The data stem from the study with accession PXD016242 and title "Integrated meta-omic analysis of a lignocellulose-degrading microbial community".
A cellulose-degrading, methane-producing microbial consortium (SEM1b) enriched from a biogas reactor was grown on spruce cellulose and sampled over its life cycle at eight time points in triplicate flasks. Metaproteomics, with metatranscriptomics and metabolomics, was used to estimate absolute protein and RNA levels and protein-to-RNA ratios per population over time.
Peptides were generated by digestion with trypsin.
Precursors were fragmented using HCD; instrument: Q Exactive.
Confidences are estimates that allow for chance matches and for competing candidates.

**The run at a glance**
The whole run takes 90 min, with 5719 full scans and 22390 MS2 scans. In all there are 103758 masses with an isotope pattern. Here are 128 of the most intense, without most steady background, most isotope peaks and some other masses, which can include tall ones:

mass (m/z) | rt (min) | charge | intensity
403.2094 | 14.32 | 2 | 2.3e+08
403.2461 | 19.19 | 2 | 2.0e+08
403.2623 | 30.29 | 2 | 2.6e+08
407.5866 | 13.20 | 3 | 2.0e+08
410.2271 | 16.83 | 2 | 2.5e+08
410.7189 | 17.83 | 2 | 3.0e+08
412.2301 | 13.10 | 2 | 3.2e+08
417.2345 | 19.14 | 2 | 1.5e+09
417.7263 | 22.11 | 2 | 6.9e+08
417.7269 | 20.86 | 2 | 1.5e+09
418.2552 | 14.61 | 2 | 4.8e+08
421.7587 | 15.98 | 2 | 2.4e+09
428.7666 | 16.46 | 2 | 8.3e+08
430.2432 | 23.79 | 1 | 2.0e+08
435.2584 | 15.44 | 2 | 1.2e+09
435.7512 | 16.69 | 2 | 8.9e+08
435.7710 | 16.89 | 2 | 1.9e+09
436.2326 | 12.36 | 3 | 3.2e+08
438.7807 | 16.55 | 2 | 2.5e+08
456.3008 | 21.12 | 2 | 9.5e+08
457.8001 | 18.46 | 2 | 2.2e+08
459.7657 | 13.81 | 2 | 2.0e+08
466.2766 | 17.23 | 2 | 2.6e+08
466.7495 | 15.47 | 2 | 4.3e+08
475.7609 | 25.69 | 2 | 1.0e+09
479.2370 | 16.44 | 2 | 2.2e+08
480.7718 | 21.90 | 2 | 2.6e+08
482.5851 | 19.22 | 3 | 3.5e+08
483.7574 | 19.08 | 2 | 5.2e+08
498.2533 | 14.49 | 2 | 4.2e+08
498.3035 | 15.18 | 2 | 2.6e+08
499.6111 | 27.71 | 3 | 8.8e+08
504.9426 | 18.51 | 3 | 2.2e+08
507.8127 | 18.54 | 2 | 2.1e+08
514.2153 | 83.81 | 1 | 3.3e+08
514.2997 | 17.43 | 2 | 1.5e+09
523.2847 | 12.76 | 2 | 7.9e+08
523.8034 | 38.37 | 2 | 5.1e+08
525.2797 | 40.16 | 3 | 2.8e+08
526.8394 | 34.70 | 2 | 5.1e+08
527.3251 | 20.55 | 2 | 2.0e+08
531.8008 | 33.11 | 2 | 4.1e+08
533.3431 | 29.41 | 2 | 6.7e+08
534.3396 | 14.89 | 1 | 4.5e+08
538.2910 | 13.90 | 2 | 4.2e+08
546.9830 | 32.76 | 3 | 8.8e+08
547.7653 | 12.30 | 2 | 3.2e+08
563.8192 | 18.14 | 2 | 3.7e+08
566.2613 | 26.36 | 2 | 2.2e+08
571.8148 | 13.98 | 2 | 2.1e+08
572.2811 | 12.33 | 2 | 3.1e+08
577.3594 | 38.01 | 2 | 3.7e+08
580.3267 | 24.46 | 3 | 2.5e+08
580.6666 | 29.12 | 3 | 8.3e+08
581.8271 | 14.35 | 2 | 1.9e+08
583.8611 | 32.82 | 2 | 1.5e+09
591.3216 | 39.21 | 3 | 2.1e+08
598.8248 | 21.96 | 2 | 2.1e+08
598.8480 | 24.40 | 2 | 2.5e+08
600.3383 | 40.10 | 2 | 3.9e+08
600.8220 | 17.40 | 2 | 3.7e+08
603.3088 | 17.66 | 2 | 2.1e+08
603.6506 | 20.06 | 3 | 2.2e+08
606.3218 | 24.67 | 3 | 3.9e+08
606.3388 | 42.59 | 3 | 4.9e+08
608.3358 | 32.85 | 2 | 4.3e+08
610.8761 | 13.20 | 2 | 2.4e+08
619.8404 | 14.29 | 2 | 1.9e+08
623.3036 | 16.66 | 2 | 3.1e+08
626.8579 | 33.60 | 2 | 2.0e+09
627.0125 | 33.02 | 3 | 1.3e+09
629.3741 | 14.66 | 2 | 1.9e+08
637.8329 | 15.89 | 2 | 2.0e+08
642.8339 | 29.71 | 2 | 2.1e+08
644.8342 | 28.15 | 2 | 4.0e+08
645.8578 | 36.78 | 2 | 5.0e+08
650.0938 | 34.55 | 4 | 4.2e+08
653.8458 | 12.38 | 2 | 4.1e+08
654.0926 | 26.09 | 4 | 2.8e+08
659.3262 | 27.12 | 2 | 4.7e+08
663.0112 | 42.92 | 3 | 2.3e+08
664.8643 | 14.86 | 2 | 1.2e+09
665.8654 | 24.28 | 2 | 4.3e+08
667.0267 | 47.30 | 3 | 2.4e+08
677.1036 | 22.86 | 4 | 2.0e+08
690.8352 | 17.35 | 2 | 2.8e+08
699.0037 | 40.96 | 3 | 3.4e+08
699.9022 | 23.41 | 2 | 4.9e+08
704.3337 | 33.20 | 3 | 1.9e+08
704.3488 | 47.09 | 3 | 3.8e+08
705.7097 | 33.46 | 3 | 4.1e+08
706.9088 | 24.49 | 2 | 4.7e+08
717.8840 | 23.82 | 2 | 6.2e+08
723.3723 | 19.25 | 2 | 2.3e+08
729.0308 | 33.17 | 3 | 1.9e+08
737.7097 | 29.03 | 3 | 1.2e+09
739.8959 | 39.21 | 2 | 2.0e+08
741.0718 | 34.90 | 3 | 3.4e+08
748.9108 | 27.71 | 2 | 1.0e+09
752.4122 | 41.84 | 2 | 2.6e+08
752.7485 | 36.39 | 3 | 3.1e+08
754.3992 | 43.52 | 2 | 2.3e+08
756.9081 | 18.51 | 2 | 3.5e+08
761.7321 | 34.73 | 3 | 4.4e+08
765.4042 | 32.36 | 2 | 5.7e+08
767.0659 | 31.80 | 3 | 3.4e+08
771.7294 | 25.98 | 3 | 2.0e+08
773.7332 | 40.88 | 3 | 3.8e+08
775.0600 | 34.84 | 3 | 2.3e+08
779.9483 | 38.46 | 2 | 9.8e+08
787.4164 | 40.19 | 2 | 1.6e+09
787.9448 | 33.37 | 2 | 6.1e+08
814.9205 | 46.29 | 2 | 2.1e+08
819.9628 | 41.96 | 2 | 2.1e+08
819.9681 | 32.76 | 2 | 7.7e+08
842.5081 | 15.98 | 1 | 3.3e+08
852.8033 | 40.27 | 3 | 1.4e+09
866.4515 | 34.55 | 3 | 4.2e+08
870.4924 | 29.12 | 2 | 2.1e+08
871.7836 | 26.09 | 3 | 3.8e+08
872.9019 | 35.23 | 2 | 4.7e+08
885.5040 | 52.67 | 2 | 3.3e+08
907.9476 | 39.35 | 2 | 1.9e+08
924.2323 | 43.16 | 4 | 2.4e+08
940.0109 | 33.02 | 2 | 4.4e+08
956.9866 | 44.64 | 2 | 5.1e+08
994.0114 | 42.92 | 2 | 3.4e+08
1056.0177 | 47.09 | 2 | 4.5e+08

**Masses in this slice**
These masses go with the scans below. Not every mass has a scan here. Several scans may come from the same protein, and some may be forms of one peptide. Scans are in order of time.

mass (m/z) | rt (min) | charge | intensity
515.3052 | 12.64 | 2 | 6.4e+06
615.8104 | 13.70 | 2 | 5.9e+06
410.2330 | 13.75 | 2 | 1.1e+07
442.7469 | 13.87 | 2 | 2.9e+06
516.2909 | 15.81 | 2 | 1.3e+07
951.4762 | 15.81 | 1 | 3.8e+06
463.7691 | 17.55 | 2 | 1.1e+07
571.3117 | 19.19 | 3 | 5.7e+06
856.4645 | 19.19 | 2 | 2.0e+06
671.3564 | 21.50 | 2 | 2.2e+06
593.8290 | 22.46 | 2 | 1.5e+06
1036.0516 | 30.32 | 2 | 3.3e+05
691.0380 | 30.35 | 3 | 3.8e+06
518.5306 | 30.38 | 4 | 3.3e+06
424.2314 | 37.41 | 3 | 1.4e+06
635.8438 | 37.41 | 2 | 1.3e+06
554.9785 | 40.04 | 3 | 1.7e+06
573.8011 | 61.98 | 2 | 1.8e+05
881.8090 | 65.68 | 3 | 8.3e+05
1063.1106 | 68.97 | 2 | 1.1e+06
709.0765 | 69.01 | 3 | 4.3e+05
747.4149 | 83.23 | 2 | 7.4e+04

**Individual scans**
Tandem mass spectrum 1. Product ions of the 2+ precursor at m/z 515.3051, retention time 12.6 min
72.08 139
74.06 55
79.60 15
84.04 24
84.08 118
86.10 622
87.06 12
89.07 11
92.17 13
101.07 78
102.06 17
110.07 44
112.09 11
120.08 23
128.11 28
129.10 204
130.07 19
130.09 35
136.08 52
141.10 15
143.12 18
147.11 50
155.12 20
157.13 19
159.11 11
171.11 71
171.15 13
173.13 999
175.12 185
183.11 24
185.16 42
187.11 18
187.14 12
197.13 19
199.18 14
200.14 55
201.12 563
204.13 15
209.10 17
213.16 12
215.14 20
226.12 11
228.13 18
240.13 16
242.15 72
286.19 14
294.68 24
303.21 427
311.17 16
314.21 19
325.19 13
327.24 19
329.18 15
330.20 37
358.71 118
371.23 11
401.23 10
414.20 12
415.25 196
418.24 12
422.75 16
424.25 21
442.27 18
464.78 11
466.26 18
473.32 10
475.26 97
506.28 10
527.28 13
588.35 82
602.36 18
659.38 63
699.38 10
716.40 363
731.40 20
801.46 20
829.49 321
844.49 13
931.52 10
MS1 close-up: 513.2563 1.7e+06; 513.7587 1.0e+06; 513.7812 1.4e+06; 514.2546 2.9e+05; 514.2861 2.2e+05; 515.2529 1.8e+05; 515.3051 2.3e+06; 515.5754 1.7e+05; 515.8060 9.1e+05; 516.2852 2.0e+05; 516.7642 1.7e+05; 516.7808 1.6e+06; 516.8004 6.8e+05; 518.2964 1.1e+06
Marked peaks:
| m/z | ion |
|---|---|
| 175.12 | y1 +R |
| 303.21 | y2 +K |
| 418.24 | y3 +D |
| 475.26 | y4 +G |
| 588.35 | y5 +I |
| 294.68 | y5 2+ |
| 659.38 | y6 +A |
| 330.20 | y6 2+ |
| 716.40 | y7 +G |
| 358.71 | y7 2+ |
| 829.49 | y8 +I |
| 415.25 | y8 2+ |
| 464.78 | y9 2+ +V |
| 201.12 | b2 +TV |
| 314.21 | b3 +I |
| 371.23 | b4 +G |
| 442.27 | b5 +A |
| 286.19 | y2-NH3 |
| 699.38 | y7-NH3 |
| 183.11 | b2-H2O |
| 424.25 | b5-H2O |
| 74.06 | a1 |
| 173.13 | a2 |
| 143.12 | int(IG-CO) |
| 171.11 | int(IG) |
| 185.16 | int(VI-CO) |
| 213.16 | int(VI) |
| 242.15 | int(IGA) |
| 72.08 | imm V |
| 84.08 | imm K-NH3 |
| 86.10 | imm L/I |
| 112.09 | imm R-NH3 |
Likeliest peptide: TVIGAIGDKR
Certainty: high, 99%
Could also be: nothing close
Source protein: Phospho-2-dehydro-3-deoxyheptonate aldolase (Cthe_0880, A3DDT5, Acetivibrio thermocellus)

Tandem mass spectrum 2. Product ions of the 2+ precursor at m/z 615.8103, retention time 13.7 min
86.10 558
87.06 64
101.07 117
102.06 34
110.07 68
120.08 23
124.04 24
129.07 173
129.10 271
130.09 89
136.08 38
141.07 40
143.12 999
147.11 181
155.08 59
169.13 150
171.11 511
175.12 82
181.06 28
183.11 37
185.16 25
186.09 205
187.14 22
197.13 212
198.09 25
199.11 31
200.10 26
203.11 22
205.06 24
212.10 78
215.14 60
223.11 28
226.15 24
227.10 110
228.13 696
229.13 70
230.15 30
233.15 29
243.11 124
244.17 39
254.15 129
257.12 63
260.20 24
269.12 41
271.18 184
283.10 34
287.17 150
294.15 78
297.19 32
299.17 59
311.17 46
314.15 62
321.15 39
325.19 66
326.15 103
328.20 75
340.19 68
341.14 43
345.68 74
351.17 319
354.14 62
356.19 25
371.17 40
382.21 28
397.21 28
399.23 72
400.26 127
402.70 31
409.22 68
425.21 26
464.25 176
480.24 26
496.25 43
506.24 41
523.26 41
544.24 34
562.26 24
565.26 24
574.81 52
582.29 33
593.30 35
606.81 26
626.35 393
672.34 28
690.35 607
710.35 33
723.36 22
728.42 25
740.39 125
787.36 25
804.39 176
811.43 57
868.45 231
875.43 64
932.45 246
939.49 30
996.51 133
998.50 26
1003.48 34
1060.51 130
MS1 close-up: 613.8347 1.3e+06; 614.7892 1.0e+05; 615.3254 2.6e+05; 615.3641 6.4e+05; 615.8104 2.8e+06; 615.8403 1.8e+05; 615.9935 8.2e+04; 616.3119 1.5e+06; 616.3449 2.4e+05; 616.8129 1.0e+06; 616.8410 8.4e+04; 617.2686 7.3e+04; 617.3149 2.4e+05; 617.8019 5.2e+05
Marked peaks:
| m/z | ion |
|---|---|
| 147.11 | y1 +K |
| 875.43 | y8 |
| 932.45 | y9 +G |
| 1003.48 | y10 +A |
| 1060.51 | y11 +G |
| 171.11 | b2 +GL |
| 228.13 | b3 +G |
| 299.17 | b4 +A |
| 356.19 | b5 +G |
| 129.10 | y1-H2O |
| 130.09 | y1-NH3 |
| 425.21 | b6-H2O |
| 143.12 | a2 |
| 271.18 | a4 |
| 328.20 | a5 |
| 606.81 | precursor-H2O 2+ |
| 186.09 | int(GAG) |
| 340.19 | int(PEI) |
| 341.14 | int(NPE) |
| 397.21 | int(PEIG) |
| 86.10 | imm L/I |
| 87.06 | imm N |
| 102.06 | imm E |
Likeliest peptide: GLGAGSNPEIGMK
Certainty: low, 60%
Could also be: anything else (low, 40%)
Source protein: Cell division protein FtsZ (ftsZ, A0A1H2SPL8, Tepidimicrobium xylanilyticum), if the peptide is right

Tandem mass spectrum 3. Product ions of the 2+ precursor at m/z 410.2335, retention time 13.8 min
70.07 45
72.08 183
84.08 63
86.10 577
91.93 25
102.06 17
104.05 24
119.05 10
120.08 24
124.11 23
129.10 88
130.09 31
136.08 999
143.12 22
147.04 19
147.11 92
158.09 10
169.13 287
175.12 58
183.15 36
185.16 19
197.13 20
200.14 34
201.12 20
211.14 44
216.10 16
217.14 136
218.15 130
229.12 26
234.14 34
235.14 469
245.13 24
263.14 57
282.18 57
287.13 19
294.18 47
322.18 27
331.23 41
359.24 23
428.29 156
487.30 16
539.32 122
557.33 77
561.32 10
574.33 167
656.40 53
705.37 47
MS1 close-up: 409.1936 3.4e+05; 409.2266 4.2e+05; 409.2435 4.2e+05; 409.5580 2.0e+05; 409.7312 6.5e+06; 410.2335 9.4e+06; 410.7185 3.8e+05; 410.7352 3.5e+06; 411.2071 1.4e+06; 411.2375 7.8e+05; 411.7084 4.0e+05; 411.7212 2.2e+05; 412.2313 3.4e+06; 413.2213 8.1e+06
Marked peaks:
| m/z | ion |
|---|---|
| 147.11 | y1 +K |
| 218.15 | y2 +A |
| 331.23 | y3 +L |
| 428.29 | y4 +P |
| 557.33 | y5 +E |
| 656.40 | y6 +V |
| 263.14 | b2 +YV |
| 129.10 | y1-H2O |
| 130.09 | y1-NH3 |
| 200.14 | y2-H2O |
| 201.12 | y2-NH3 |
| 539.32 | y5-H2O |
| 235.14 | a2 |
| 183.15 | int(PL-CO) |
| 211.14 | int(PL) |
| 229.12 | int(VE) |
| 282.18 | int(PLA) |
| 70.07 | imm P |
| 72.08 | imm V |
| 84.08 | imm K-NH3 |
| 86.10 | imm L/I |
| 102.06 | imm E |
| 136.08 | imm Y |
Likeliest peptide: YVEPLAK
Certainty: high, 99%
Could also be: nothing close
Source protein: Phospho-2-dehydro-3-deoxyheptonate aldolase (Cthe_0880, A3DDT5, Acetivibrio thermocellus)

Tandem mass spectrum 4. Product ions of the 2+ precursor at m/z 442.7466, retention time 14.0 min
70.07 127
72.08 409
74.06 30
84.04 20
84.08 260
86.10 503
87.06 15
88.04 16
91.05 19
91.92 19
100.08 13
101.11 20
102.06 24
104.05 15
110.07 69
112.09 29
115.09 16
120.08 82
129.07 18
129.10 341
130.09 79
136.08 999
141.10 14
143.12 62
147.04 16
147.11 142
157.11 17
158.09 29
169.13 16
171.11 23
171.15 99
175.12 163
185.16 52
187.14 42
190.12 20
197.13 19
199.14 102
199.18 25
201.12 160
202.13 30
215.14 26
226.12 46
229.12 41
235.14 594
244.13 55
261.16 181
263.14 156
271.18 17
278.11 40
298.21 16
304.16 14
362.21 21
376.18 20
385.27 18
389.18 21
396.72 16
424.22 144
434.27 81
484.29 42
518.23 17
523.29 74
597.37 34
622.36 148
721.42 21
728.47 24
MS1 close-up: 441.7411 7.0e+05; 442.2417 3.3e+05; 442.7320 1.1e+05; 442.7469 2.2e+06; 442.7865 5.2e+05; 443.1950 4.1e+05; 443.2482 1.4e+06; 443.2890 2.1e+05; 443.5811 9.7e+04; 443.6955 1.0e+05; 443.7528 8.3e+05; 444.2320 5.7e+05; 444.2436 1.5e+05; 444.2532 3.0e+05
Marked peaks:
| m/z | ion |
|---|---|
| 147.11 | y1 +K |
| 261.16 | y2 +N |
| 424.22 | y3 +Y |
| 523.29 | y4 +V |
| 622.36 | y5 +V |
| 721.42 | y6 +V |
| 263.14 | b2 +YV |
| 362.21 | b3 +V |
| 129.10 | y1-H2O |
| 130.09 | y1-NH3 |
| 244.13 | y2-NH3 |
| 235.14 | a2 |
| 171.15 | int(VV-CO) |
| 199.14 | int(VV) |
| 278.11 | int(YN) |
| 298.21 | int(VVV) |
| 72.08 | imm V |
| 84.08 | imm K-NH3 |
| 87.06 | imm N |
| 101.11 | imm K |
| 136.08 | imm Y |
Likeliest peptide: YVVVYNK
Certainty: high, 99%
Could also be: nothing close
Source protein: Small GTP-binding protein (Cthe_0042, A3DBF4, Acetivibrio thermocellus)

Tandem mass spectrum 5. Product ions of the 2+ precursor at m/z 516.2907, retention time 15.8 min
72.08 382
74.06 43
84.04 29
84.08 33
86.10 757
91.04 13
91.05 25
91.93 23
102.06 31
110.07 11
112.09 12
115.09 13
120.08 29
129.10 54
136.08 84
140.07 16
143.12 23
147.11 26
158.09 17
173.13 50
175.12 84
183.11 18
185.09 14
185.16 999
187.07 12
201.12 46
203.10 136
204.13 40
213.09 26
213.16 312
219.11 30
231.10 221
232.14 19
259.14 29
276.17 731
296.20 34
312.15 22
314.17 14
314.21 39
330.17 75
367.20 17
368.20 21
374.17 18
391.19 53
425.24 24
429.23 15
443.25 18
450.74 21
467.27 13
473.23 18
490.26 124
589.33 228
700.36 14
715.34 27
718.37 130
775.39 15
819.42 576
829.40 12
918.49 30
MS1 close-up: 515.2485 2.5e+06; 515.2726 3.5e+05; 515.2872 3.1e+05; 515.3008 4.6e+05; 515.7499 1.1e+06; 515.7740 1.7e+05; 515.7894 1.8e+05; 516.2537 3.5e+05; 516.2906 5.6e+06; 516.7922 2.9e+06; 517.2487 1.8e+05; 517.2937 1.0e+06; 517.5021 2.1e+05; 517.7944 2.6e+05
Marked peaks:
| m/z | ion |
|---|---|
| 175.12 | y1 +R |
| 276.17 | y2 +T |
| 391.19 | y3 +D |
| 490.26 | y4 +V |
| 589.33 | y5 +V |
| 718.37 | y6 +E |
| 819.42 | y7 +T |
| 918.49 | y8 +V |
| 213.16 | b2 +LV |
| 314.21 | b3 +T |
| 443.25 | b4 +E |
| 158.09 | y1-NH3 |
| 259.14 | y2-NH3 |
| 374.17 | y3-NH3 |
| 473.23 | y4-NH3 |
| 700.36 | y6-H2O |
| 450.74 | y8-H2O 2+ |
| 296.20 | b3-H2O |
| 425.24 | b4-H2O |
| 185.16 | a2 |
| 173.13 | int(VT-CO) |
| 183.11 | int(VT-H2O) |
| 201.12 | int(VT) |
| 203.10 | int(TE-CO) |
| 213.09 | int(TE-H2O) |
| 231.10 | int(TE) |
| 312.15 | int(VTE-H2O) |
| 314.17 | int(VVD) |
| 330.17 | int(VTE) |
| 429.23 | int(VTEV) |
| 72.08 | imm V |
| 74.06 | imm T |
| 84.04 | imm E-H2O |
| 86.10 | imm L/I |
| 102.06 | imm E |
| 112.09 | imm R-NH3 |
Likeliest peptide: LVTEVVDTR
Certainty: high, 99%
Could also be: nothing close
Source protein: Phospho-2-dehydro-3-deoxyheptonate aldolase (Cthe_0880, A3DDT5, Acetivibrio thermocellus)

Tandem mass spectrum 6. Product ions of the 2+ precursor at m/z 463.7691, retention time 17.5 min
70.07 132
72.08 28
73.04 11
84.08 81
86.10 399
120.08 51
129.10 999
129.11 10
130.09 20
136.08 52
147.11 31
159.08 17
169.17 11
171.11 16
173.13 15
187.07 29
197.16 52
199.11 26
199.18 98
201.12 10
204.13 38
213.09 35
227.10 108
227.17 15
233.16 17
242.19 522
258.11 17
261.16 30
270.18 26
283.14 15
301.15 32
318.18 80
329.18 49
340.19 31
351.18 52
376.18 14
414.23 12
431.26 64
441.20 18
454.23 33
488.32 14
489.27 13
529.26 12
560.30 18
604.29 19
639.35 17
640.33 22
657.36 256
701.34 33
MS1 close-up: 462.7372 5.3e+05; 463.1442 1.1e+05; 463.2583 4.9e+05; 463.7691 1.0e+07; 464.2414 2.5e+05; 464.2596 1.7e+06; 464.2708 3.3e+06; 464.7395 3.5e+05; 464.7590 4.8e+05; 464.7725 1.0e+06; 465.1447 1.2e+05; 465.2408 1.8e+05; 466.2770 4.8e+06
Marked peaks: no ion series assigned
Likeliest peptide: no confident match

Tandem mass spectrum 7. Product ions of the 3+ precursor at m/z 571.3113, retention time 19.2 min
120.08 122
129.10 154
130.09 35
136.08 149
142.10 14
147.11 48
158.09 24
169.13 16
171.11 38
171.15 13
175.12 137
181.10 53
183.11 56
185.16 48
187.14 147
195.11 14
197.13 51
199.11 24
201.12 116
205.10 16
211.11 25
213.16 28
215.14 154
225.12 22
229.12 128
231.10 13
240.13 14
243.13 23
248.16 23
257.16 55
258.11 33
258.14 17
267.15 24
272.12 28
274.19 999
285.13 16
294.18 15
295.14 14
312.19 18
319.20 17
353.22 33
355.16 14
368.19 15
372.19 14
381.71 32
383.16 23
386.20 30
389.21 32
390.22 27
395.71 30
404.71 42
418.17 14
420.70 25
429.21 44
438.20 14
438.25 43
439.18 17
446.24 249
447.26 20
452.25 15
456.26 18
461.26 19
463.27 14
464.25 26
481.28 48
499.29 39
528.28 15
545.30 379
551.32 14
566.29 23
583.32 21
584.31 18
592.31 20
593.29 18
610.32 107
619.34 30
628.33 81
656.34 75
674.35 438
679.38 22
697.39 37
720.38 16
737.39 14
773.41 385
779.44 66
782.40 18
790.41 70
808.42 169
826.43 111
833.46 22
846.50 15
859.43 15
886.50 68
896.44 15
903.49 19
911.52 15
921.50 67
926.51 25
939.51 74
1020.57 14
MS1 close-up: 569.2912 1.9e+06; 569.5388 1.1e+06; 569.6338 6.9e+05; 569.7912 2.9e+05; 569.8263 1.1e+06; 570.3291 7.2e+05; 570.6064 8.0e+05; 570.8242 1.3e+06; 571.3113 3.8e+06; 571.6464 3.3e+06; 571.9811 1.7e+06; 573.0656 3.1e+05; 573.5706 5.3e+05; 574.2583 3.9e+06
Marked peaks:
| m/z | ion |
|---|---|
| 175.12 | y1 +R |
| 274.19 | y2 +V |
| 389.21 | y3 +D |
| 195.11 | y3 2+ |
| 446.24 | y4 +G |
| 545.30 | y5 +V |
| 674.35 | y6 +E |
| 773.41 | y7 +V |
| 886.50 | y8 +I |
| 243.13 | b2 +EL |
| 499.29 | b4 +KQ |
| 628.33 | b5 +E |
| 826.43 | b7 +PT |
| 939.51 | b8 +I |
| 158.09 | y1-NH3 |
| 257.16 | y2-NH3 |
| 372.19 | y3-NH3 |
| 429.21 | y4-NH3 |
| 528.28 | y5-NH3 |
| 656.34 | y6-H2O |
| 225.12 | b2-H2O |
| 353.22 | b3-H2O |
| 481.28 | b4-H2O |
| 610.32 | b5-H2O |
| 808.42 | b7-H2O |
| 404.71 | b7-H2O 2+ |
| 921.50 | b8-H2O |
| 461.26 | b8-H2O 2+ |
| 1020.57 | b9-H2O |
| 215.14 | a2 |
| 911.52 | a8 |
| 171.11 | int(PT-CO) |
| 181.10 | int(PT-H2O) |
| 185.16 | int(IV-CO) |
| 199.11 | int(PT) |
| 201.12 | int(VE-CO) |
| 211.11 | int(VE-H2O) |
| 213.16 | int(IV) |
| 229.12 | int(VE) |
| 258.11 | int(QE) |
| 272.12 | int(VGD) |
| 294.18 | int(PTI-H2O) |
| 312.19 | int(PTI) |
| 355.16 | int(QEP) |
| 368.19 | int(KQE-H2O) |
| 386.20 | int(KQE) |
Likeliest peptide: ELKQEPTIVEVGDVR
Certainty: high, 99%
Could also be: nothing close
Source protein: Phospho-2-dehydro-3-deoxyheptonate aldolase (Cthe_0880, A3DDT5, Acetivibrio thermocellus)

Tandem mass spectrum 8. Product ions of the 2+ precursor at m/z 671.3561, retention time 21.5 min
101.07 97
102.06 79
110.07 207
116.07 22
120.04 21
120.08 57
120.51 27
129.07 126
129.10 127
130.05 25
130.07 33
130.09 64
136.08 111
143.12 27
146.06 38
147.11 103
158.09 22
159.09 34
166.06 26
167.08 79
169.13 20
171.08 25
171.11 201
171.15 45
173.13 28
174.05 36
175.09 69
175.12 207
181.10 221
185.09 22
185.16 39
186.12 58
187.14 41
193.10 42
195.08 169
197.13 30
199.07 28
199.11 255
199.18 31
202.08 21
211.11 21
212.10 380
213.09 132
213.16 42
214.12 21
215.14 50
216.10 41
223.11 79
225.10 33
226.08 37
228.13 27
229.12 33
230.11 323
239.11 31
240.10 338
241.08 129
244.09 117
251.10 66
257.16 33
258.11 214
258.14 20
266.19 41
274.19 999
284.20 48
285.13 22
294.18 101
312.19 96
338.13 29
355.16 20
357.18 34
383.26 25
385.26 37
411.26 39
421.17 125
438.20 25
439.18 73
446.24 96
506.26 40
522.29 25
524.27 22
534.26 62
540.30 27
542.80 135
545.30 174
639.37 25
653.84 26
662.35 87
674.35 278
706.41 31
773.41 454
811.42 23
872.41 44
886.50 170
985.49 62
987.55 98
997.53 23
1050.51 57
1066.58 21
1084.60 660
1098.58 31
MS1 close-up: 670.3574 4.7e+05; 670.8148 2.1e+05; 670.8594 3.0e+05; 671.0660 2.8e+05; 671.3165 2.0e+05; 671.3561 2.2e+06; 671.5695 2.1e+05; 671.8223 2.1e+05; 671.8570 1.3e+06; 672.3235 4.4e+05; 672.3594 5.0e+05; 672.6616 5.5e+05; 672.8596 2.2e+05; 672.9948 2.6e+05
Compared with scan 7, this peptide measures about 370.21 Da lighter. The peaks in common include scan 7's y1, y2, y4, y5, y6, y7 and y8. Shifted by that mass: scan 7's b5 to 258.11 (b2 here).
Marked peaks:
| m/z | ion |
|---|---|
| 175.12 | y1 +R |
| 274.19 | y2 +V |
| 446.24 | y4 +GD |
| 545.30 | y5 +V |
| 674.35 | y6 +E |
| 773.41 | y7 +V |
| 886.50 | y8 +I |
| 987.55 | y9 +T |
| 1084.60 | y10 +P |
| 542.80 | y10 2+ |
| 258.11 | b2 +QE |
| 355.16 | b3 +P |
| 158.09 | y1-NH3 |
| 257.16 | y2-NH3 |
| 1066.58 | y10-H2O |
| 240.10 | b2-H2O |
| 241.08 | b2-NH3 |
| 338.13 | b3-NH3 |
| 438.20 | b4-H2O |
| 439.18 | b4-NH3 |
| 1050.51 | b10-H2O |
| 101.07 | a1 |
| 230.11 | a2 |
| 662.35 | precursor-H2O 2+ |
| 171.11 | int(PT-CO) |
| 181.10 | int(PT-H2O) |
| 185.16 | int(IV-CO) |
| 187.14 | int(TI-CO) |
| 197.13 | int(TI-H2O) |
| 199.11 | int(PT) |
| 211.11 | int(VE-H2O) |
| 213.16 | int(IV) |
| 215.14 | int(TI) |
| 229.12 | int(VE) |
| 294.18 | int(PTI-H2O) |
| 312.19 | int(PTI) |
| 411.26 | int(PTIV) |
| 540.30 | int(PTIVE) |
| 639.37 | int(PTIVEV) |
| 102.06 | imm E |
Likeliest peptide: QEPTIVEVGDVR
Certainty: high, 99%
Could also be: nothing close
Source protein: Phospho-2-dehydro-3-deoxyheptonate aldolase (Cthe_0880, A3DDT5, Acetivibrio thermocellus)

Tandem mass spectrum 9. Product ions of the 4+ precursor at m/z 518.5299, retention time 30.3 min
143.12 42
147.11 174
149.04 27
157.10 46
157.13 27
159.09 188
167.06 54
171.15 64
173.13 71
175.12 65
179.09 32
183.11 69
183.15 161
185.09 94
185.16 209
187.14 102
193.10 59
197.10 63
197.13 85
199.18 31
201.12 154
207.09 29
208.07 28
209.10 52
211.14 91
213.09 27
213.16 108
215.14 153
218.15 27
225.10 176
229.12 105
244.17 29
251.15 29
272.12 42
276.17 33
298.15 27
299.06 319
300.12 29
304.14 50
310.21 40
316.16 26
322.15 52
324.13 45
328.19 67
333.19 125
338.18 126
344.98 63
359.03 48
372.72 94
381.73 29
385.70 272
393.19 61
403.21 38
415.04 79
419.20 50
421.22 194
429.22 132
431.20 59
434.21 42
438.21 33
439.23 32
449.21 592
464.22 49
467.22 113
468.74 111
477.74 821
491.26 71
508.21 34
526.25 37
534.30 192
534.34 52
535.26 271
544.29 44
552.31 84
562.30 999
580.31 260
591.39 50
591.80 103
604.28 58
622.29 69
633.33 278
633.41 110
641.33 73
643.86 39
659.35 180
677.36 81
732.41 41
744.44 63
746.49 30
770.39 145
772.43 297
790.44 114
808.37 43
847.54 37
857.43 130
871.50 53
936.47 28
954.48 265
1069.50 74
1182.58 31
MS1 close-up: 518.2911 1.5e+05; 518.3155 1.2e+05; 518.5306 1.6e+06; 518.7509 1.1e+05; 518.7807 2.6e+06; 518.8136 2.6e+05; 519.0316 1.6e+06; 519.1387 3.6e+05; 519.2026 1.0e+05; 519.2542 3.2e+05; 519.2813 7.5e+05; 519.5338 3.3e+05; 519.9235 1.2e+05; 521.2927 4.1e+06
Marked peaks:
| m/z | ion |
|---|---|
| 147.11 | y1 +K |
| 333.19 | y2 +W |
| 491.26 | y4 +GT |
| 562.30 | y5 +A |
| 633.33 | y6 +A |
| 770.39 | y7 +H |
| 385.70 | y7 2+ |
| 857.43 | y8 +S |
| 429.22 | y8 2+ |
| 954.48 | y9 +P |
| 477.74 | y9 2+ |
| 1069.50 | y10 +D |
| 535.26 | y10 2+ |
| 1182.58 | y11 +L |
| 591.80 | y11 2+ |
| 641.33 | y12 2+ +V |
| 467.22 | b4 |
| 580.31 | b5 +L |
| 677.36 | b6 +P |
| 790.44 | b7 +I |
| 316.16 | y2-NH3 |
| 544.29 | y5-H2O |
| 936.47 | y9-H2O |
| 468.74 | y9-H2O 2+ |
| 526.25 | y10-H2O 2+ |
| 449.21 | b4-H2O |
| 659.35 | b6-H2O |
| 772.43 | b7-H2O |
| 871.50 | b8-H2O |
| 215.14 | a2 |
| 439.23 | a4 |
| 552.31 | a5 |
| 157.10 | int(PS-CO) |
| 173.13 | int(LS-CO) |
| 183.11 | int(LS-H2O) |
| 183.15 | int(LP-CO) |
| 185.09 | int(PS) |
| 185.16 | int(IV-CO) |
| 197.10 | int(SH-CO) |
| 201.12 | int(LS) |
| 207.09 | int(SH-H2O) |
| 209.10 | int(HA) |
| 211.14 | int(LP) |
| 213.09 | int(DP) |
| 213.16 | int(IV) |
| 225.10 | int(SH) |
| 229.12 | int(LD) |
| 251.15 | int(HL) |
| 300.12 | int(DPS) |
| 304.14 | int(PSH-H2O) |
| 310.21 | int(PIV) |
| 322.15 | int(PSH) |
| 328.19 | int(VLD) |
| 338.18 | int(LSH) |
| 393.19 | int(PSHA) |
| 464.22 | int(PSHAA) |
| 159.09 | imm W |
Likeliest peptide: ELSHLPIVLDPSHAAGTWK
Certainty: high, 99%
Could also be: nothing close
Source protein: Phospho-2-dehydro-3-deoxyheptonate aldolase (Cthe_0880, A3DDT5, Acetivibrio thermocellus)

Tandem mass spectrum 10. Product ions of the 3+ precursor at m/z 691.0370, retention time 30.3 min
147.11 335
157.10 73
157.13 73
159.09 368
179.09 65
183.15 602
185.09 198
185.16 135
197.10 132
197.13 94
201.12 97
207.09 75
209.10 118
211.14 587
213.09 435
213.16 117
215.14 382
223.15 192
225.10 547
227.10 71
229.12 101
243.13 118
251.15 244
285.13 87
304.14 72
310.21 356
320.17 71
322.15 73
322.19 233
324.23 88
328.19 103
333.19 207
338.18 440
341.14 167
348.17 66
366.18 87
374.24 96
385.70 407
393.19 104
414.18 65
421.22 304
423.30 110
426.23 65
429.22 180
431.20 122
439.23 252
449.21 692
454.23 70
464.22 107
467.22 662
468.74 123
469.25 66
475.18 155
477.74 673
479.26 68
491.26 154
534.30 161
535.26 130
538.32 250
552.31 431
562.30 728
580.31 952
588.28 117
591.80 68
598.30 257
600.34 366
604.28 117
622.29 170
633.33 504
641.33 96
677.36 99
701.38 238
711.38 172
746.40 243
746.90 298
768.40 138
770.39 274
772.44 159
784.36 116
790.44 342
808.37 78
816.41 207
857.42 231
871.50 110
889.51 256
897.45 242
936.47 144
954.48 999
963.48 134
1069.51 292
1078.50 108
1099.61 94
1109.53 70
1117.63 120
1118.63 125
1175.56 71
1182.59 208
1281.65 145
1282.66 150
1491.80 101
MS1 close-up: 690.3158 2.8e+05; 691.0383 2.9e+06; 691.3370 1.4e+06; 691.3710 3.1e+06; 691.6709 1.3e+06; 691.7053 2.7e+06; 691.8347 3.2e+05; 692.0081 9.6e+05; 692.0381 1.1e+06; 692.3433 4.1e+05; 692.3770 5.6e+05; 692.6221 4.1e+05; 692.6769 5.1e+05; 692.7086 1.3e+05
Same neutral mass as scan 9, in a different charge state and at about the same time. Recurring here: that scan's y8 2+, y9, y9 2+, y10, y10 2+, y11, y11 2+ and y12 2+.
Marked peaks:
| m/z | ion |
|---|---|
| 147.11 | y1 +K |
| 333.19 | y2 +W |
| 491.26 | y4 +GT |
| 562.30 | y5 +A |
| 633.33 | y6 +A |
| 770.39 | y7 +H |
| 385.70 | y7 2+ |
| 857.42 | y8 +S |
| 429.22 | y8 2+ |
| 954.48 | y9 +P |
| 477.74 | y9 2+ |
| 1069.51 | y10 +D |
| 535.26 | y10 2+ |
| 1182.59 | y11 +L |
| 591.80 | y11 2+ |
| 1281.65 | y12 +V |
| 641.33 | y12 2+ |
| 1491.80 | y14 +PI |
| 746.40 | y14 2+ |
| 243.13 | b2 +EL |
| 467.22 | b4 +SH |
| 580.31 | b5 +L |
| 677.36 | b6 +P |
| 790.44 | b7 +I |
| 889.51 | b8 +V |
| 1117.63 | b10 +LD |
| 936.47 | y9-H2O |
| 468.74 | y9-H2O 2+ |
| 449.21 | b4-H2O |
| 772.44 | b7-H2O |
| 871.50 | b8-H2O |
| 1099.61 | b10-H2O |
| 215.14 | a2 |
| 439.23 | a4 |
| 552.31 | a5 |
| 157.10 | int(PS-CO) |
| 183.15 | int(LP-CO) |
| 185.09 | int(PS) |
| 185.16 | int(IV-CO) |
| 197.10 | int(SH-CO) |
| 201.12 | int(LS) |
| 207.09 | int(SH-H2O) |
| 209.10 | int(HA) |
| 211.14 | int(LP) |
| 213.09 | int(DP) |
| 213.16 | int(IV) |
| 223.15 | int(HL-CO) |
| 225.10 | int(SH) |
| 229.12 | int(LD) |
| 251.15 | int(HL) |
| 304.14 | int(PSH-H2O) |
| 310.21 | int(PIV) |
| 320.17 | int(LSH-H2O) |
| 322.15 | int(PSH) |
| 324.23 | int(LPI) |
| 328.19 | int(VLD) |
| 338.18 | int(LSH) |
| 393.19 | int(PSHA) |
| 423.30 | int(LPIV) |
| 464.22 | int(PSHAA) |
| 538.32 | int(PIVLD) |
| 159.09 | imm W |
| 746.90 | y14 2+ 13C |
| 1118.63 | b10 13C |
| 1282.66 | y12 13C |
Likeliest peptide: ELSHLPIVLDPSHAAGTWK
Certainty: high, 99%
Could also be: nothing close
Source protein: Phospho-2-dehydro-3-deoxyheptonate aldolase (Cthe_0880, A3DDT5, Acetivibrio thermocellus)
Likely interfering peptide: IAHFEIGEPDFDTPENIK (3+, m/z 691.34): b3 322.19, y3 374.24, b4 469.25, b5 598.30, y5 600.34, y6 701.38, b6 711.38, b7 768.40, y7 816.41, b8 897.45, y8 963.48, y9 1078.50, b10 1109.53, y10 1175.56

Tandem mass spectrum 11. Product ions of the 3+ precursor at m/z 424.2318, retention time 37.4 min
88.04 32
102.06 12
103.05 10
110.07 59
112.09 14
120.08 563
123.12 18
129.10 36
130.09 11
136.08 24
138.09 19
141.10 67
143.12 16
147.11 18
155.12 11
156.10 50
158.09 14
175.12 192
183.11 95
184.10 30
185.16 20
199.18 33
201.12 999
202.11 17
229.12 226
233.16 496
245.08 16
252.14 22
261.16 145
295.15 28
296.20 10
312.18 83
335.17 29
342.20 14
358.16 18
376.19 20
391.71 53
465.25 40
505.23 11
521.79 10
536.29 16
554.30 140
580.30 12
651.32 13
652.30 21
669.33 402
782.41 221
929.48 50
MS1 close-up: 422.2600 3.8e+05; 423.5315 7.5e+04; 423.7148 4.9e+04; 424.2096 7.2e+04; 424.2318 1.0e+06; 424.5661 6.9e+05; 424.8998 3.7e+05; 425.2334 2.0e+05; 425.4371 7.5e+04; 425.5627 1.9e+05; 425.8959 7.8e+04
Marked peaks:
| m/z | ion |
|---|---|
| 175.12 | y1 +R |
| 312.18 | y2 +H |
| 554.30 | y4 +EI |
| 669.33 | y5 +D |
| 335.17 | y5 2+ |
| 782.41 | y6 +I |
| 391.71 | y6 2+ |
| 929.48 | y7 +F |
| 465.25 | y7 2+ |
| 521.79 | y8 2+ +L |
| 229.12 | b2 +DL |
| 342.20 | b3 +L |
| 158.09 | y1-NH3 |
| 295.15 | y2-NH3 |
| 536.29 | y4-H2O |
| 651.32 | y5-H2O |
| 652.30 | y5-NH3 |
| 88.04 | a1 |
| 201.12 | a2 |
| 233.16 | int(LF-CO) |
| 245.08 | int(DE) |
| 261.16 | int(LF) |
| 358.16 | int(IDE) |
| 376.19 | int(FID) |
| 505.23 | int(FIDE) |
| 102.06 | imm E |
| 110.07 | imm H |
| 112.09 | imm R-NH3 |
| 120.08 | imm F |
Likeliest peptide: DLLFIDEIHR
Certainty: high, 99%
Could also be: nothing close
Source protein: Holliday junction branch migration complex subunit RuvB (ruvB, U4QJ09, Tepidanaerobacter acetatoxydans)

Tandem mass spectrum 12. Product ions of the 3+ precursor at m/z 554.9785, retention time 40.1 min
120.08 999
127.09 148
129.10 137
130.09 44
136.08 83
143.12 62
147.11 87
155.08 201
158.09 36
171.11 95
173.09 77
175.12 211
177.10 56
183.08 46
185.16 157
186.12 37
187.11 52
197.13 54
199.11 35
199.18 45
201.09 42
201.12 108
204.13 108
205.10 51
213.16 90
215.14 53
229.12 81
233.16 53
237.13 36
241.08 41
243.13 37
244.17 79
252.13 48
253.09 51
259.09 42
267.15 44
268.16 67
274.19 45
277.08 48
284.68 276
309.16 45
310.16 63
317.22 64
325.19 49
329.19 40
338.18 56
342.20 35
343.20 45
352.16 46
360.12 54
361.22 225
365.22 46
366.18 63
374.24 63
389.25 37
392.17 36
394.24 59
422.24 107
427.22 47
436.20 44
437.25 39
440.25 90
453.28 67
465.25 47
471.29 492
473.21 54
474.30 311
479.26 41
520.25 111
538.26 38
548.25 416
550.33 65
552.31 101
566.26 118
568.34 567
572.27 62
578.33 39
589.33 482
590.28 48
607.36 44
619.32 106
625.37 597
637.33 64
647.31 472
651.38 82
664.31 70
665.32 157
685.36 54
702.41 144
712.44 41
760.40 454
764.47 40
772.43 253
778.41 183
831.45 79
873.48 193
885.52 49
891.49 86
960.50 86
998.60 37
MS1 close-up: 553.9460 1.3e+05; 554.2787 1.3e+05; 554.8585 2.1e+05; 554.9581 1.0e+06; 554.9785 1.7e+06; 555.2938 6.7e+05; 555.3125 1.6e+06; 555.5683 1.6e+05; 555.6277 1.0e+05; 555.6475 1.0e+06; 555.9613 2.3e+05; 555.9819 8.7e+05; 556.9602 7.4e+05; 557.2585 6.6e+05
Marked peaks:
| m/z | ion |
|---|---|
| 147.11 | y1 +K |
| 204.13 | y2 +G |
| 317.22 | y3 +L |
| 374.24 | y4 +G |
| 471.29 | y5 +P |
| 568.34 | y6 +P |
| 284.68 | y6 2+ |
| 625.37 | y7 +G |
| 772.43 | y8 +F |
| 885.52 | y9 +L |
| 998.60 | y10 +L |
| 201.09 | b2 +EA |
| 566.26 | b5 +LDH |
| 665.32 | b6 +V |
| 778.41 | b7 +L |
| 891.49 | b8 +L |
| 129.10 | y1-H2O |
| 130.09 | y1-NH3 |
| 186.12 | y2-H2O |
| 187.11 | y2-NH3 |
| 183.08 | b2-H2O |
| 548.25 | b5-H2O |
| 647.31 | b6-H2O |
| 760.40 | b7-H2O |
| 873.48 | b8-H2O |
| 437.25 | b8-H2O 2+ |
| 173.09 | a2 |
| 538.26 | a5 |
| 637.33 | a6 |
| 127.09 | int(GP-CO) |
| 143.12 | int(GL-CO) |
| 155.08 | int(GP) |
| 171.11 | int(GL) |
| 177.10 | int(FG-CO) |
| 201.12 | int(LD-CO) |
| 205.10 | int(FG) |
| 229.12 | int(LD) |
| 237.13 | int(HV) |
| 252.13 | int(GPP) |
| 253.09 | int(DH) |
| 268.16 | int(PGL) |
| 309.16 | int(GPPG) |
| 325.19 | int(PGLG) |
| 352.16 | int(DHV) |
| 365.22 | int(PPGL) |
| 366.18 | int(LDH) |
| 422.24 | int(PPGLG) |
| 465.25 | int(LDHV) |
| 120.08 | imm F |
Likeliest peptide: EALDHVLLFGPPGLGK
Certainty: high, 99%
Could also be: nothing close
Source protein: Holliday junction branch migration complex subunit RuvB (ruvB, U4QJ09, Tepidanaerobacter acetatoxydans)
Likely interfering peptide: VLEM[Oxidation]TIEELDLSVR (3+, m/z 554.96): y1 175.12, b2 213.16, y2 274.19, b3 342.20, y3 361.22, y4 474.30, y5 589.33, b5 590.28, y6 702.41, y7 831.45, y8 960.50

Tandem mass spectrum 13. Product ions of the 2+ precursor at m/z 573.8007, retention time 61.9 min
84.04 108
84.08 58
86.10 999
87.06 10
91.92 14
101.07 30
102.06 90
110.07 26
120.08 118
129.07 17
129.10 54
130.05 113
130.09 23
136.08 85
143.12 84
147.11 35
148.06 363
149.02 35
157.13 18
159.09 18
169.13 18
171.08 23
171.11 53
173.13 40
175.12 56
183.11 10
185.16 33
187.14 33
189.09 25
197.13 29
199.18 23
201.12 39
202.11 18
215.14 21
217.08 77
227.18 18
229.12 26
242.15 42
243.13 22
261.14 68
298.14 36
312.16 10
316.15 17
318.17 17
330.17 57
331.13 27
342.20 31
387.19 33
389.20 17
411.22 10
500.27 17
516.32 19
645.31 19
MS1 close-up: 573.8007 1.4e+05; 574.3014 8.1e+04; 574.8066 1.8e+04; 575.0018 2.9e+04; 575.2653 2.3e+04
Marked peaks:
| m/z | ion |
|---|---|
| 148.06 | y1 +E |
| 261.14 | y2 +L |
| 318.17 | y3 +G |
| 389.20 | y4 +A |
| 217.08 | b2 +TD |
| 330.17 | b3 +I |
| 645.31 | b6 +LDS |
| 130.05 | y1-H2O |
| 243.13 | y2-H2O |
| 312.16 | b3-H2O |
| 189.09 | a2 |
| 101.07 | int(AG-CO) |
| 129.07 | int(AG) |
| 143.12 | int(GL-CO) |
| 171.11 | int(GL) |
| 173.13 | int(SI-CO) |
| 183.11 | int(SI-H2O) |
| 199.18 | int(IL-CO) |
| 201.12 | int(SI) |
| 227.18 | int(IL) |
| 229.12 | int(DI) |
| 242.15 | int(IAG) |
| 298.14 | int(LDS-H2O) |
| 316.15 | int(LDS) |
| 342.20 | int(DIL) |
| 84.04 | imm E-H2O |
| 86.10 | imm L/I |
| 102.06 | imm E |
Likeliest peptide: TDILDSIAGLE
Certainty: high, 99%
Could also be: nothing close
Source protein: CBS domain-containing protein (HA285_04430, A0A7J4MVS4, Methanothermobacter thermautotrophicus)

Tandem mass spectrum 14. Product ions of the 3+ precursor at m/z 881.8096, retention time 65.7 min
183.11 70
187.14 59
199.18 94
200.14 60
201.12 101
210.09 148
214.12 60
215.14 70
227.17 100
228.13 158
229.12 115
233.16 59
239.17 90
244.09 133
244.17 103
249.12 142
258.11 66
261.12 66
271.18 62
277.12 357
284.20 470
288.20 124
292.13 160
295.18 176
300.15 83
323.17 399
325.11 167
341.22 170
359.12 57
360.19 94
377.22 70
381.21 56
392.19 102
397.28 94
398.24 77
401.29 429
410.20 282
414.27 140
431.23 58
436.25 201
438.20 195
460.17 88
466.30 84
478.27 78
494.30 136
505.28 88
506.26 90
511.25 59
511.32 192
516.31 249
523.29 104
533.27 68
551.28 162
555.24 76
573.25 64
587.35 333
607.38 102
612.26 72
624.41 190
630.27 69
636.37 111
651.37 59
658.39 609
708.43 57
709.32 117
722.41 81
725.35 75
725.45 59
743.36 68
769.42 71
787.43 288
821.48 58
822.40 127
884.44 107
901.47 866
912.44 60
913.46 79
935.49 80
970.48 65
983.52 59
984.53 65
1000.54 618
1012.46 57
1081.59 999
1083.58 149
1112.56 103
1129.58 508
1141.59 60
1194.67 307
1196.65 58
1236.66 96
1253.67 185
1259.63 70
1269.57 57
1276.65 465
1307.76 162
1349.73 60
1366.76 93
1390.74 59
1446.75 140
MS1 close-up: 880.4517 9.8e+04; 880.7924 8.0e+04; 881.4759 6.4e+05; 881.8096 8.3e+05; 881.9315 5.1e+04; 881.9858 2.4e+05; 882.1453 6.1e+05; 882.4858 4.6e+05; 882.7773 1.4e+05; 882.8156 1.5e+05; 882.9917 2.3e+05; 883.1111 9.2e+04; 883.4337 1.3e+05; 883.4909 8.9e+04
Marked peaks:
| m/z | ion |
|---|---|
| 288.20 | y2 +IR |
| 401.29 | y3 +L |
| 516.31 | y4 +D |
| 587.35 | y5 +A |
| 658.39 | y6 +A |
| 787.43 | y7 +E |
| 901.47 | y8 +N |
| 1236.66 | y23 2+ |
| 284.20 | b3 +AVL |
| 397.28 | b4 +L |
| 511.32 | b5 +N |
| 624.41 | b6 +I |
| 725.45 | b7 +T |
| 271.18 | y2-NH3 |
| 769.42 | y7-H2O |
| 884.44 | y8-NH3 |
| 494.30 | b5-NH3 |
| 607.38 | b6-NH3 |
| 708.43 | b7-NH3 |
| 821.48 | b9-H2O |
| 258.11 | int(AAD) |
| 300.15 | int(ADL) |
| 341.22 | int(LLN) |
Likeliest peptide: AVLLNITGGDDLGLFEINEAADLIR as its M+1 isotope
Certainty: high, 99%
Could also be: nothing close
Source protein: Cell division protein FtsZ (ftsZ, A0A1H2SPL8, Tepidimicrobium xylanilyticum)

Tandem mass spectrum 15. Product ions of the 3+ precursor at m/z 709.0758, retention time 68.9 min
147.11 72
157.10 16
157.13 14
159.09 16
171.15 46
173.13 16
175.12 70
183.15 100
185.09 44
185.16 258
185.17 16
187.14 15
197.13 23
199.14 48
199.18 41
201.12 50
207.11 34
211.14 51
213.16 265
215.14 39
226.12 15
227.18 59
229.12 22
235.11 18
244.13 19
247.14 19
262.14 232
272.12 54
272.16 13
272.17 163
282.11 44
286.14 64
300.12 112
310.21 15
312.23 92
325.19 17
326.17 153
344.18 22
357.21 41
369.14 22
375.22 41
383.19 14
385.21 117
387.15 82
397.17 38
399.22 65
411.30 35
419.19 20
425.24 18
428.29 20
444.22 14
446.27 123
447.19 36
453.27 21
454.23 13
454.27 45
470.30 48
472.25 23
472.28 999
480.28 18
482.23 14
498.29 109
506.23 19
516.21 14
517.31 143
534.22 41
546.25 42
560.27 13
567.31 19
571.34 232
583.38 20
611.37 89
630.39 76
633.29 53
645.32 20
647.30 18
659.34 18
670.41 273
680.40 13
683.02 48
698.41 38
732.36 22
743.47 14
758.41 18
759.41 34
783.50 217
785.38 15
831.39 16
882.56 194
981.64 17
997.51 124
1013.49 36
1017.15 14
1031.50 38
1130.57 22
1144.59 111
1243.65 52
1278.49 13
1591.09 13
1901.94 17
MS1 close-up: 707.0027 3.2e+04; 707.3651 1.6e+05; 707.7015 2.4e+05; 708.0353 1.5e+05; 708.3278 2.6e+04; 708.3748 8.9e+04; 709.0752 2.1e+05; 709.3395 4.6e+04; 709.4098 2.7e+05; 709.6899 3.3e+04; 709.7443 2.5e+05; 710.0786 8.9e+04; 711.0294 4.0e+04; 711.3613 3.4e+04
Marked peaks:
| m/z | ion |
|---|---|
| 147.11 | y1 +K |
| 262.14 | y2 +D |
| 375.22 | y3 +I |
| 472.28 | y4 +P |
| 571.34 | y5 +V |
| 670.41 | y6 +V |
| 783.50 | y7 +L |
| 882.56 | y8 +V |
| 981.64 | y9 +V |
| 213.16 | b2 +IV |
| 385.21 | b4 +GD |
| 498.29 | b5 +L |
| 611.37 | b6 +I |
| 698.41 | b7 +S |
| 997.51 | b10 +PSD |
| 1144.59 | b11 +F |
| 1243.65 | b12 +V |
| 244.13 | y2-H2O |
| 357.21 | y3-H2O |
| 454.27 | y4-H2O |
| 480.28 | b5-H2O |
| 680.40 | b7-H2O |
| 185.16 | a2 |
| 470.30 | a5 |
| 583.38 | a6 |
| 157.10 | int(VG) |
| 171.15 | int(VV-CO) |
| 173.13 | int(IS-CO) |
| 183.15 | int(PI-CO) |
| 185.09 | int(SP) |
| 197.13 | int(VP) |
| 199.14 | int(VV) |
| 199.18 | int(LI-CO) |
| 201.12 | int(IS) |
| 211.14 | int(PI) |
| 227.18 | int(LI) |
| 229.12 | int(DL) |
| 247.14 | int(FV) |
| 272.12 | int(VGD) |
| 282.11 | int(PSD-H2O) |
| 286.14 | int(GDL) |
| 300.12 | int(PSD) |
| 310.21 | int(VPI) |
| 312.23 | int(VVL) |
| 326.17 | int(PID) |
| 387.15 | int(SPSD) |
| 399.22 | int(GDLI) |
| 411.30 | int(VVLV) |
| 425.24 | int(VPID) |
| 447.19 | int(PSDF) |
| 546.25 | int(PSDFV) |
| 645.32 | int(PSDFVV) |
Likeliest peptide: IVGDLISPSDFVVLVVPIDK
Certainty: high, 99%
Could also be: nothing close
Source protein: Small GTP-binding protein (Cthe_0042, A3DBF4, Acetivibrio thermocellus)

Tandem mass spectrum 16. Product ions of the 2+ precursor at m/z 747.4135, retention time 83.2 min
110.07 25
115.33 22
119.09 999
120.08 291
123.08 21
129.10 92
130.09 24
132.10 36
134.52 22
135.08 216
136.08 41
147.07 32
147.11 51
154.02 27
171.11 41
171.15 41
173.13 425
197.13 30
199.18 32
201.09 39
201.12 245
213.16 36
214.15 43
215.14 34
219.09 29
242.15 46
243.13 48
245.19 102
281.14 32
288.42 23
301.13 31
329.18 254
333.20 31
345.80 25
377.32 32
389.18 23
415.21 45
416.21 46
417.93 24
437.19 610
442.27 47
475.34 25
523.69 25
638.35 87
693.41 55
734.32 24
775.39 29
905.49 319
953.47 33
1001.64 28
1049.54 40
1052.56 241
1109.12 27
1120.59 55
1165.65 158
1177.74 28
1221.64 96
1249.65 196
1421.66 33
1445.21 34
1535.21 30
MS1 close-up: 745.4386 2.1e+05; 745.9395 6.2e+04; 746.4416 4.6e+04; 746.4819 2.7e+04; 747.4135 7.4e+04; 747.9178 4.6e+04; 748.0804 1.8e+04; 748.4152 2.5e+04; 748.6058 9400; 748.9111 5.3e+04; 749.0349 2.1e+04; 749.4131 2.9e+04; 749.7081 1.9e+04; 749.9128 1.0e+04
Marked peaks:
| m/z | ion |
|---|---|
| 132.10 | y1 +L |
| 245.19 | y2 +I |
| 693.41 | y6 |
| 905.49 | y8 +PD |
| 1052.56 | y9 +F |
| 1165.65 | y10 +I |
| 201.12 | b2 +SL |
| 329.18 | b3 +Q |
| 442.27 | b4 +I |
| 1249.65 | b11 |
| 173.13 | a2 |
| 1221.64 | a11 |
| 214.15 | int(LQ-CO) |
| 242.15 | int(LQ) |
| 120.08 | imm F |
Likeliest peptide: SLQIFPDILAEIL with a sodium ion in place of a proton (+21.982 Da) (unlocalised)
Certainty: fairly high, 90%
Could also be: nothing close
Source protein: Small GTP-binding protein (Cthe_0042, A3DBF4, Acetivibrio thermocellus)

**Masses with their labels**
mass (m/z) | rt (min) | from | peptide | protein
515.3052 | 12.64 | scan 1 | TVIGAIGDKR | Phospho-2-dehydro-3-deoxyheptonate aldolase (A3DDT5)
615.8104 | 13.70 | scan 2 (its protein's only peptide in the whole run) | GLGAGSNPEIGMK (uncertain) | ftsZ, if the peptide is right (rests on one peptide)
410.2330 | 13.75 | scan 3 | YVEPLAK | Phospho-2-dehydro-3-deoxyheptonate aldolase (A3DDT5)
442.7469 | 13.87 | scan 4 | YVVVYNK | Small GTP-binding protein (A3DBF4)
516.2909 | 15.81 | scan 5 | LVTEVVDTR | Phospho-2-dehydro-3-deoxyheptonate aldolase (A3DDT5)
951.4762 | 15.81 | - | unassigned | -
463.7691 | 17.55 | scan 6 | unassigned | -
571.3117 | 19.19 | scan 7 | ELKQEPTIVEVGDVR | Phospho-2-dehydro-3-deoxyheptonate aldolase (A3DDT5)
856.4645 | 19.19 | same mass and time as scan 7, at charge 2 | ELKQEPTIVEVGDVR | Phospho-2-dehydro-3-deoxyheptonate aldolase (A3DDT5)
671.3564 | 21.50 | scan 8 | QEPTIVEVGDVR | Phospho-2-dehydro-3-deoxyheptonate aldolase (A3DDT5)
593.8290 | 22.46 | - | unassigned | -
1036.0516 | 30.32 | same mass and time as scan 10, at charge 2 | ELSHLPIVLDPSHAAGTWK | Phospho-2-dehydro-3-deoxyheptonate aldolase (A3DDT5)
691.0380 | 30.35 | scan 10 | ELSHLPIVLDPSHAAGTWK | Phospho-2-dehydro-3-deoxyheptonate aldolase (A3DDT5)
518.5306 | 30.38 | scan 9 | ELSHLPIVLDPSHAAGTWK | Phospho-2-dehydro-3-deoxyheptonate aldolase (A3DDT5)
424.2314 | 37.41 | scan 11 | DLLFIDEIHR | ruvB
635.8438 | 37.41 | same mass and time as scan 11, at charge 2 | DLLFIDEIHR | ruvB
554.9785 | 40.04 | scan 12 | EALDHVLLFGPPGLGK | ruvB
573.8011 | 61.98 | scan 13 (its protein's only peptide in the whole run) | TDILDSIAGLE | CBS domain-containing protein (A0A7J4MVS4) (rests on one peptide)
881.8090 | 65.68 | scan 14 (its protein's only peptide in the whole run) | AVLLNITGGDDLGLFEINEAADLIR as its M+1 isotope | ftsZ (rests on one peptide)
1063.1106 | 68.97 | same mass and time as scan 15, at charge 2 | IVGDLISPSDFVVLVVPIDK | Small GTP-binding protein (A3DBF4)
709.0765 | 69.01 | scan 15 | IVGDLISPSDFVVLVVPIDK | Small GTP-binding protein (A3DBF4)
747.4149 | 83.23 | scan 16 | SLQIFPDILAEIL and a sodium ion in place of a proton (+21.982 Da), position not fixed by the fragments | Small GTP-binding protein (A3DBF4)

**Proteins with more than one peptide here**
- Scans 1, 3, 5, 7, 8, 9 and 10: 6 peptides of Phospho-2-dehydro-3-deoxyheptonate aldolase (Cthe_0880, A3DDT5, Acetivibrio thermocellus). These scans cover residues 37-46, 75-89, 161-169 and 260-285 of its 338 residues.
- Scans 4, 15 and 16: 3 peptides of Small GTP-binding protein (Cthe_0042, A3DBF4, Acetivibrio thermocellus). These scans cover residues 122-128, 173-192 and 388-400 of its 400 residues.
- Scans 11 and 12: 2 peptides of Holliday junction branch migration complex subunit RuvB (ruvB, U4QJ09, Tepidanaerobacter acetatoxydans). These scans cover residues 55-70 and 110-119 of its 335 residues.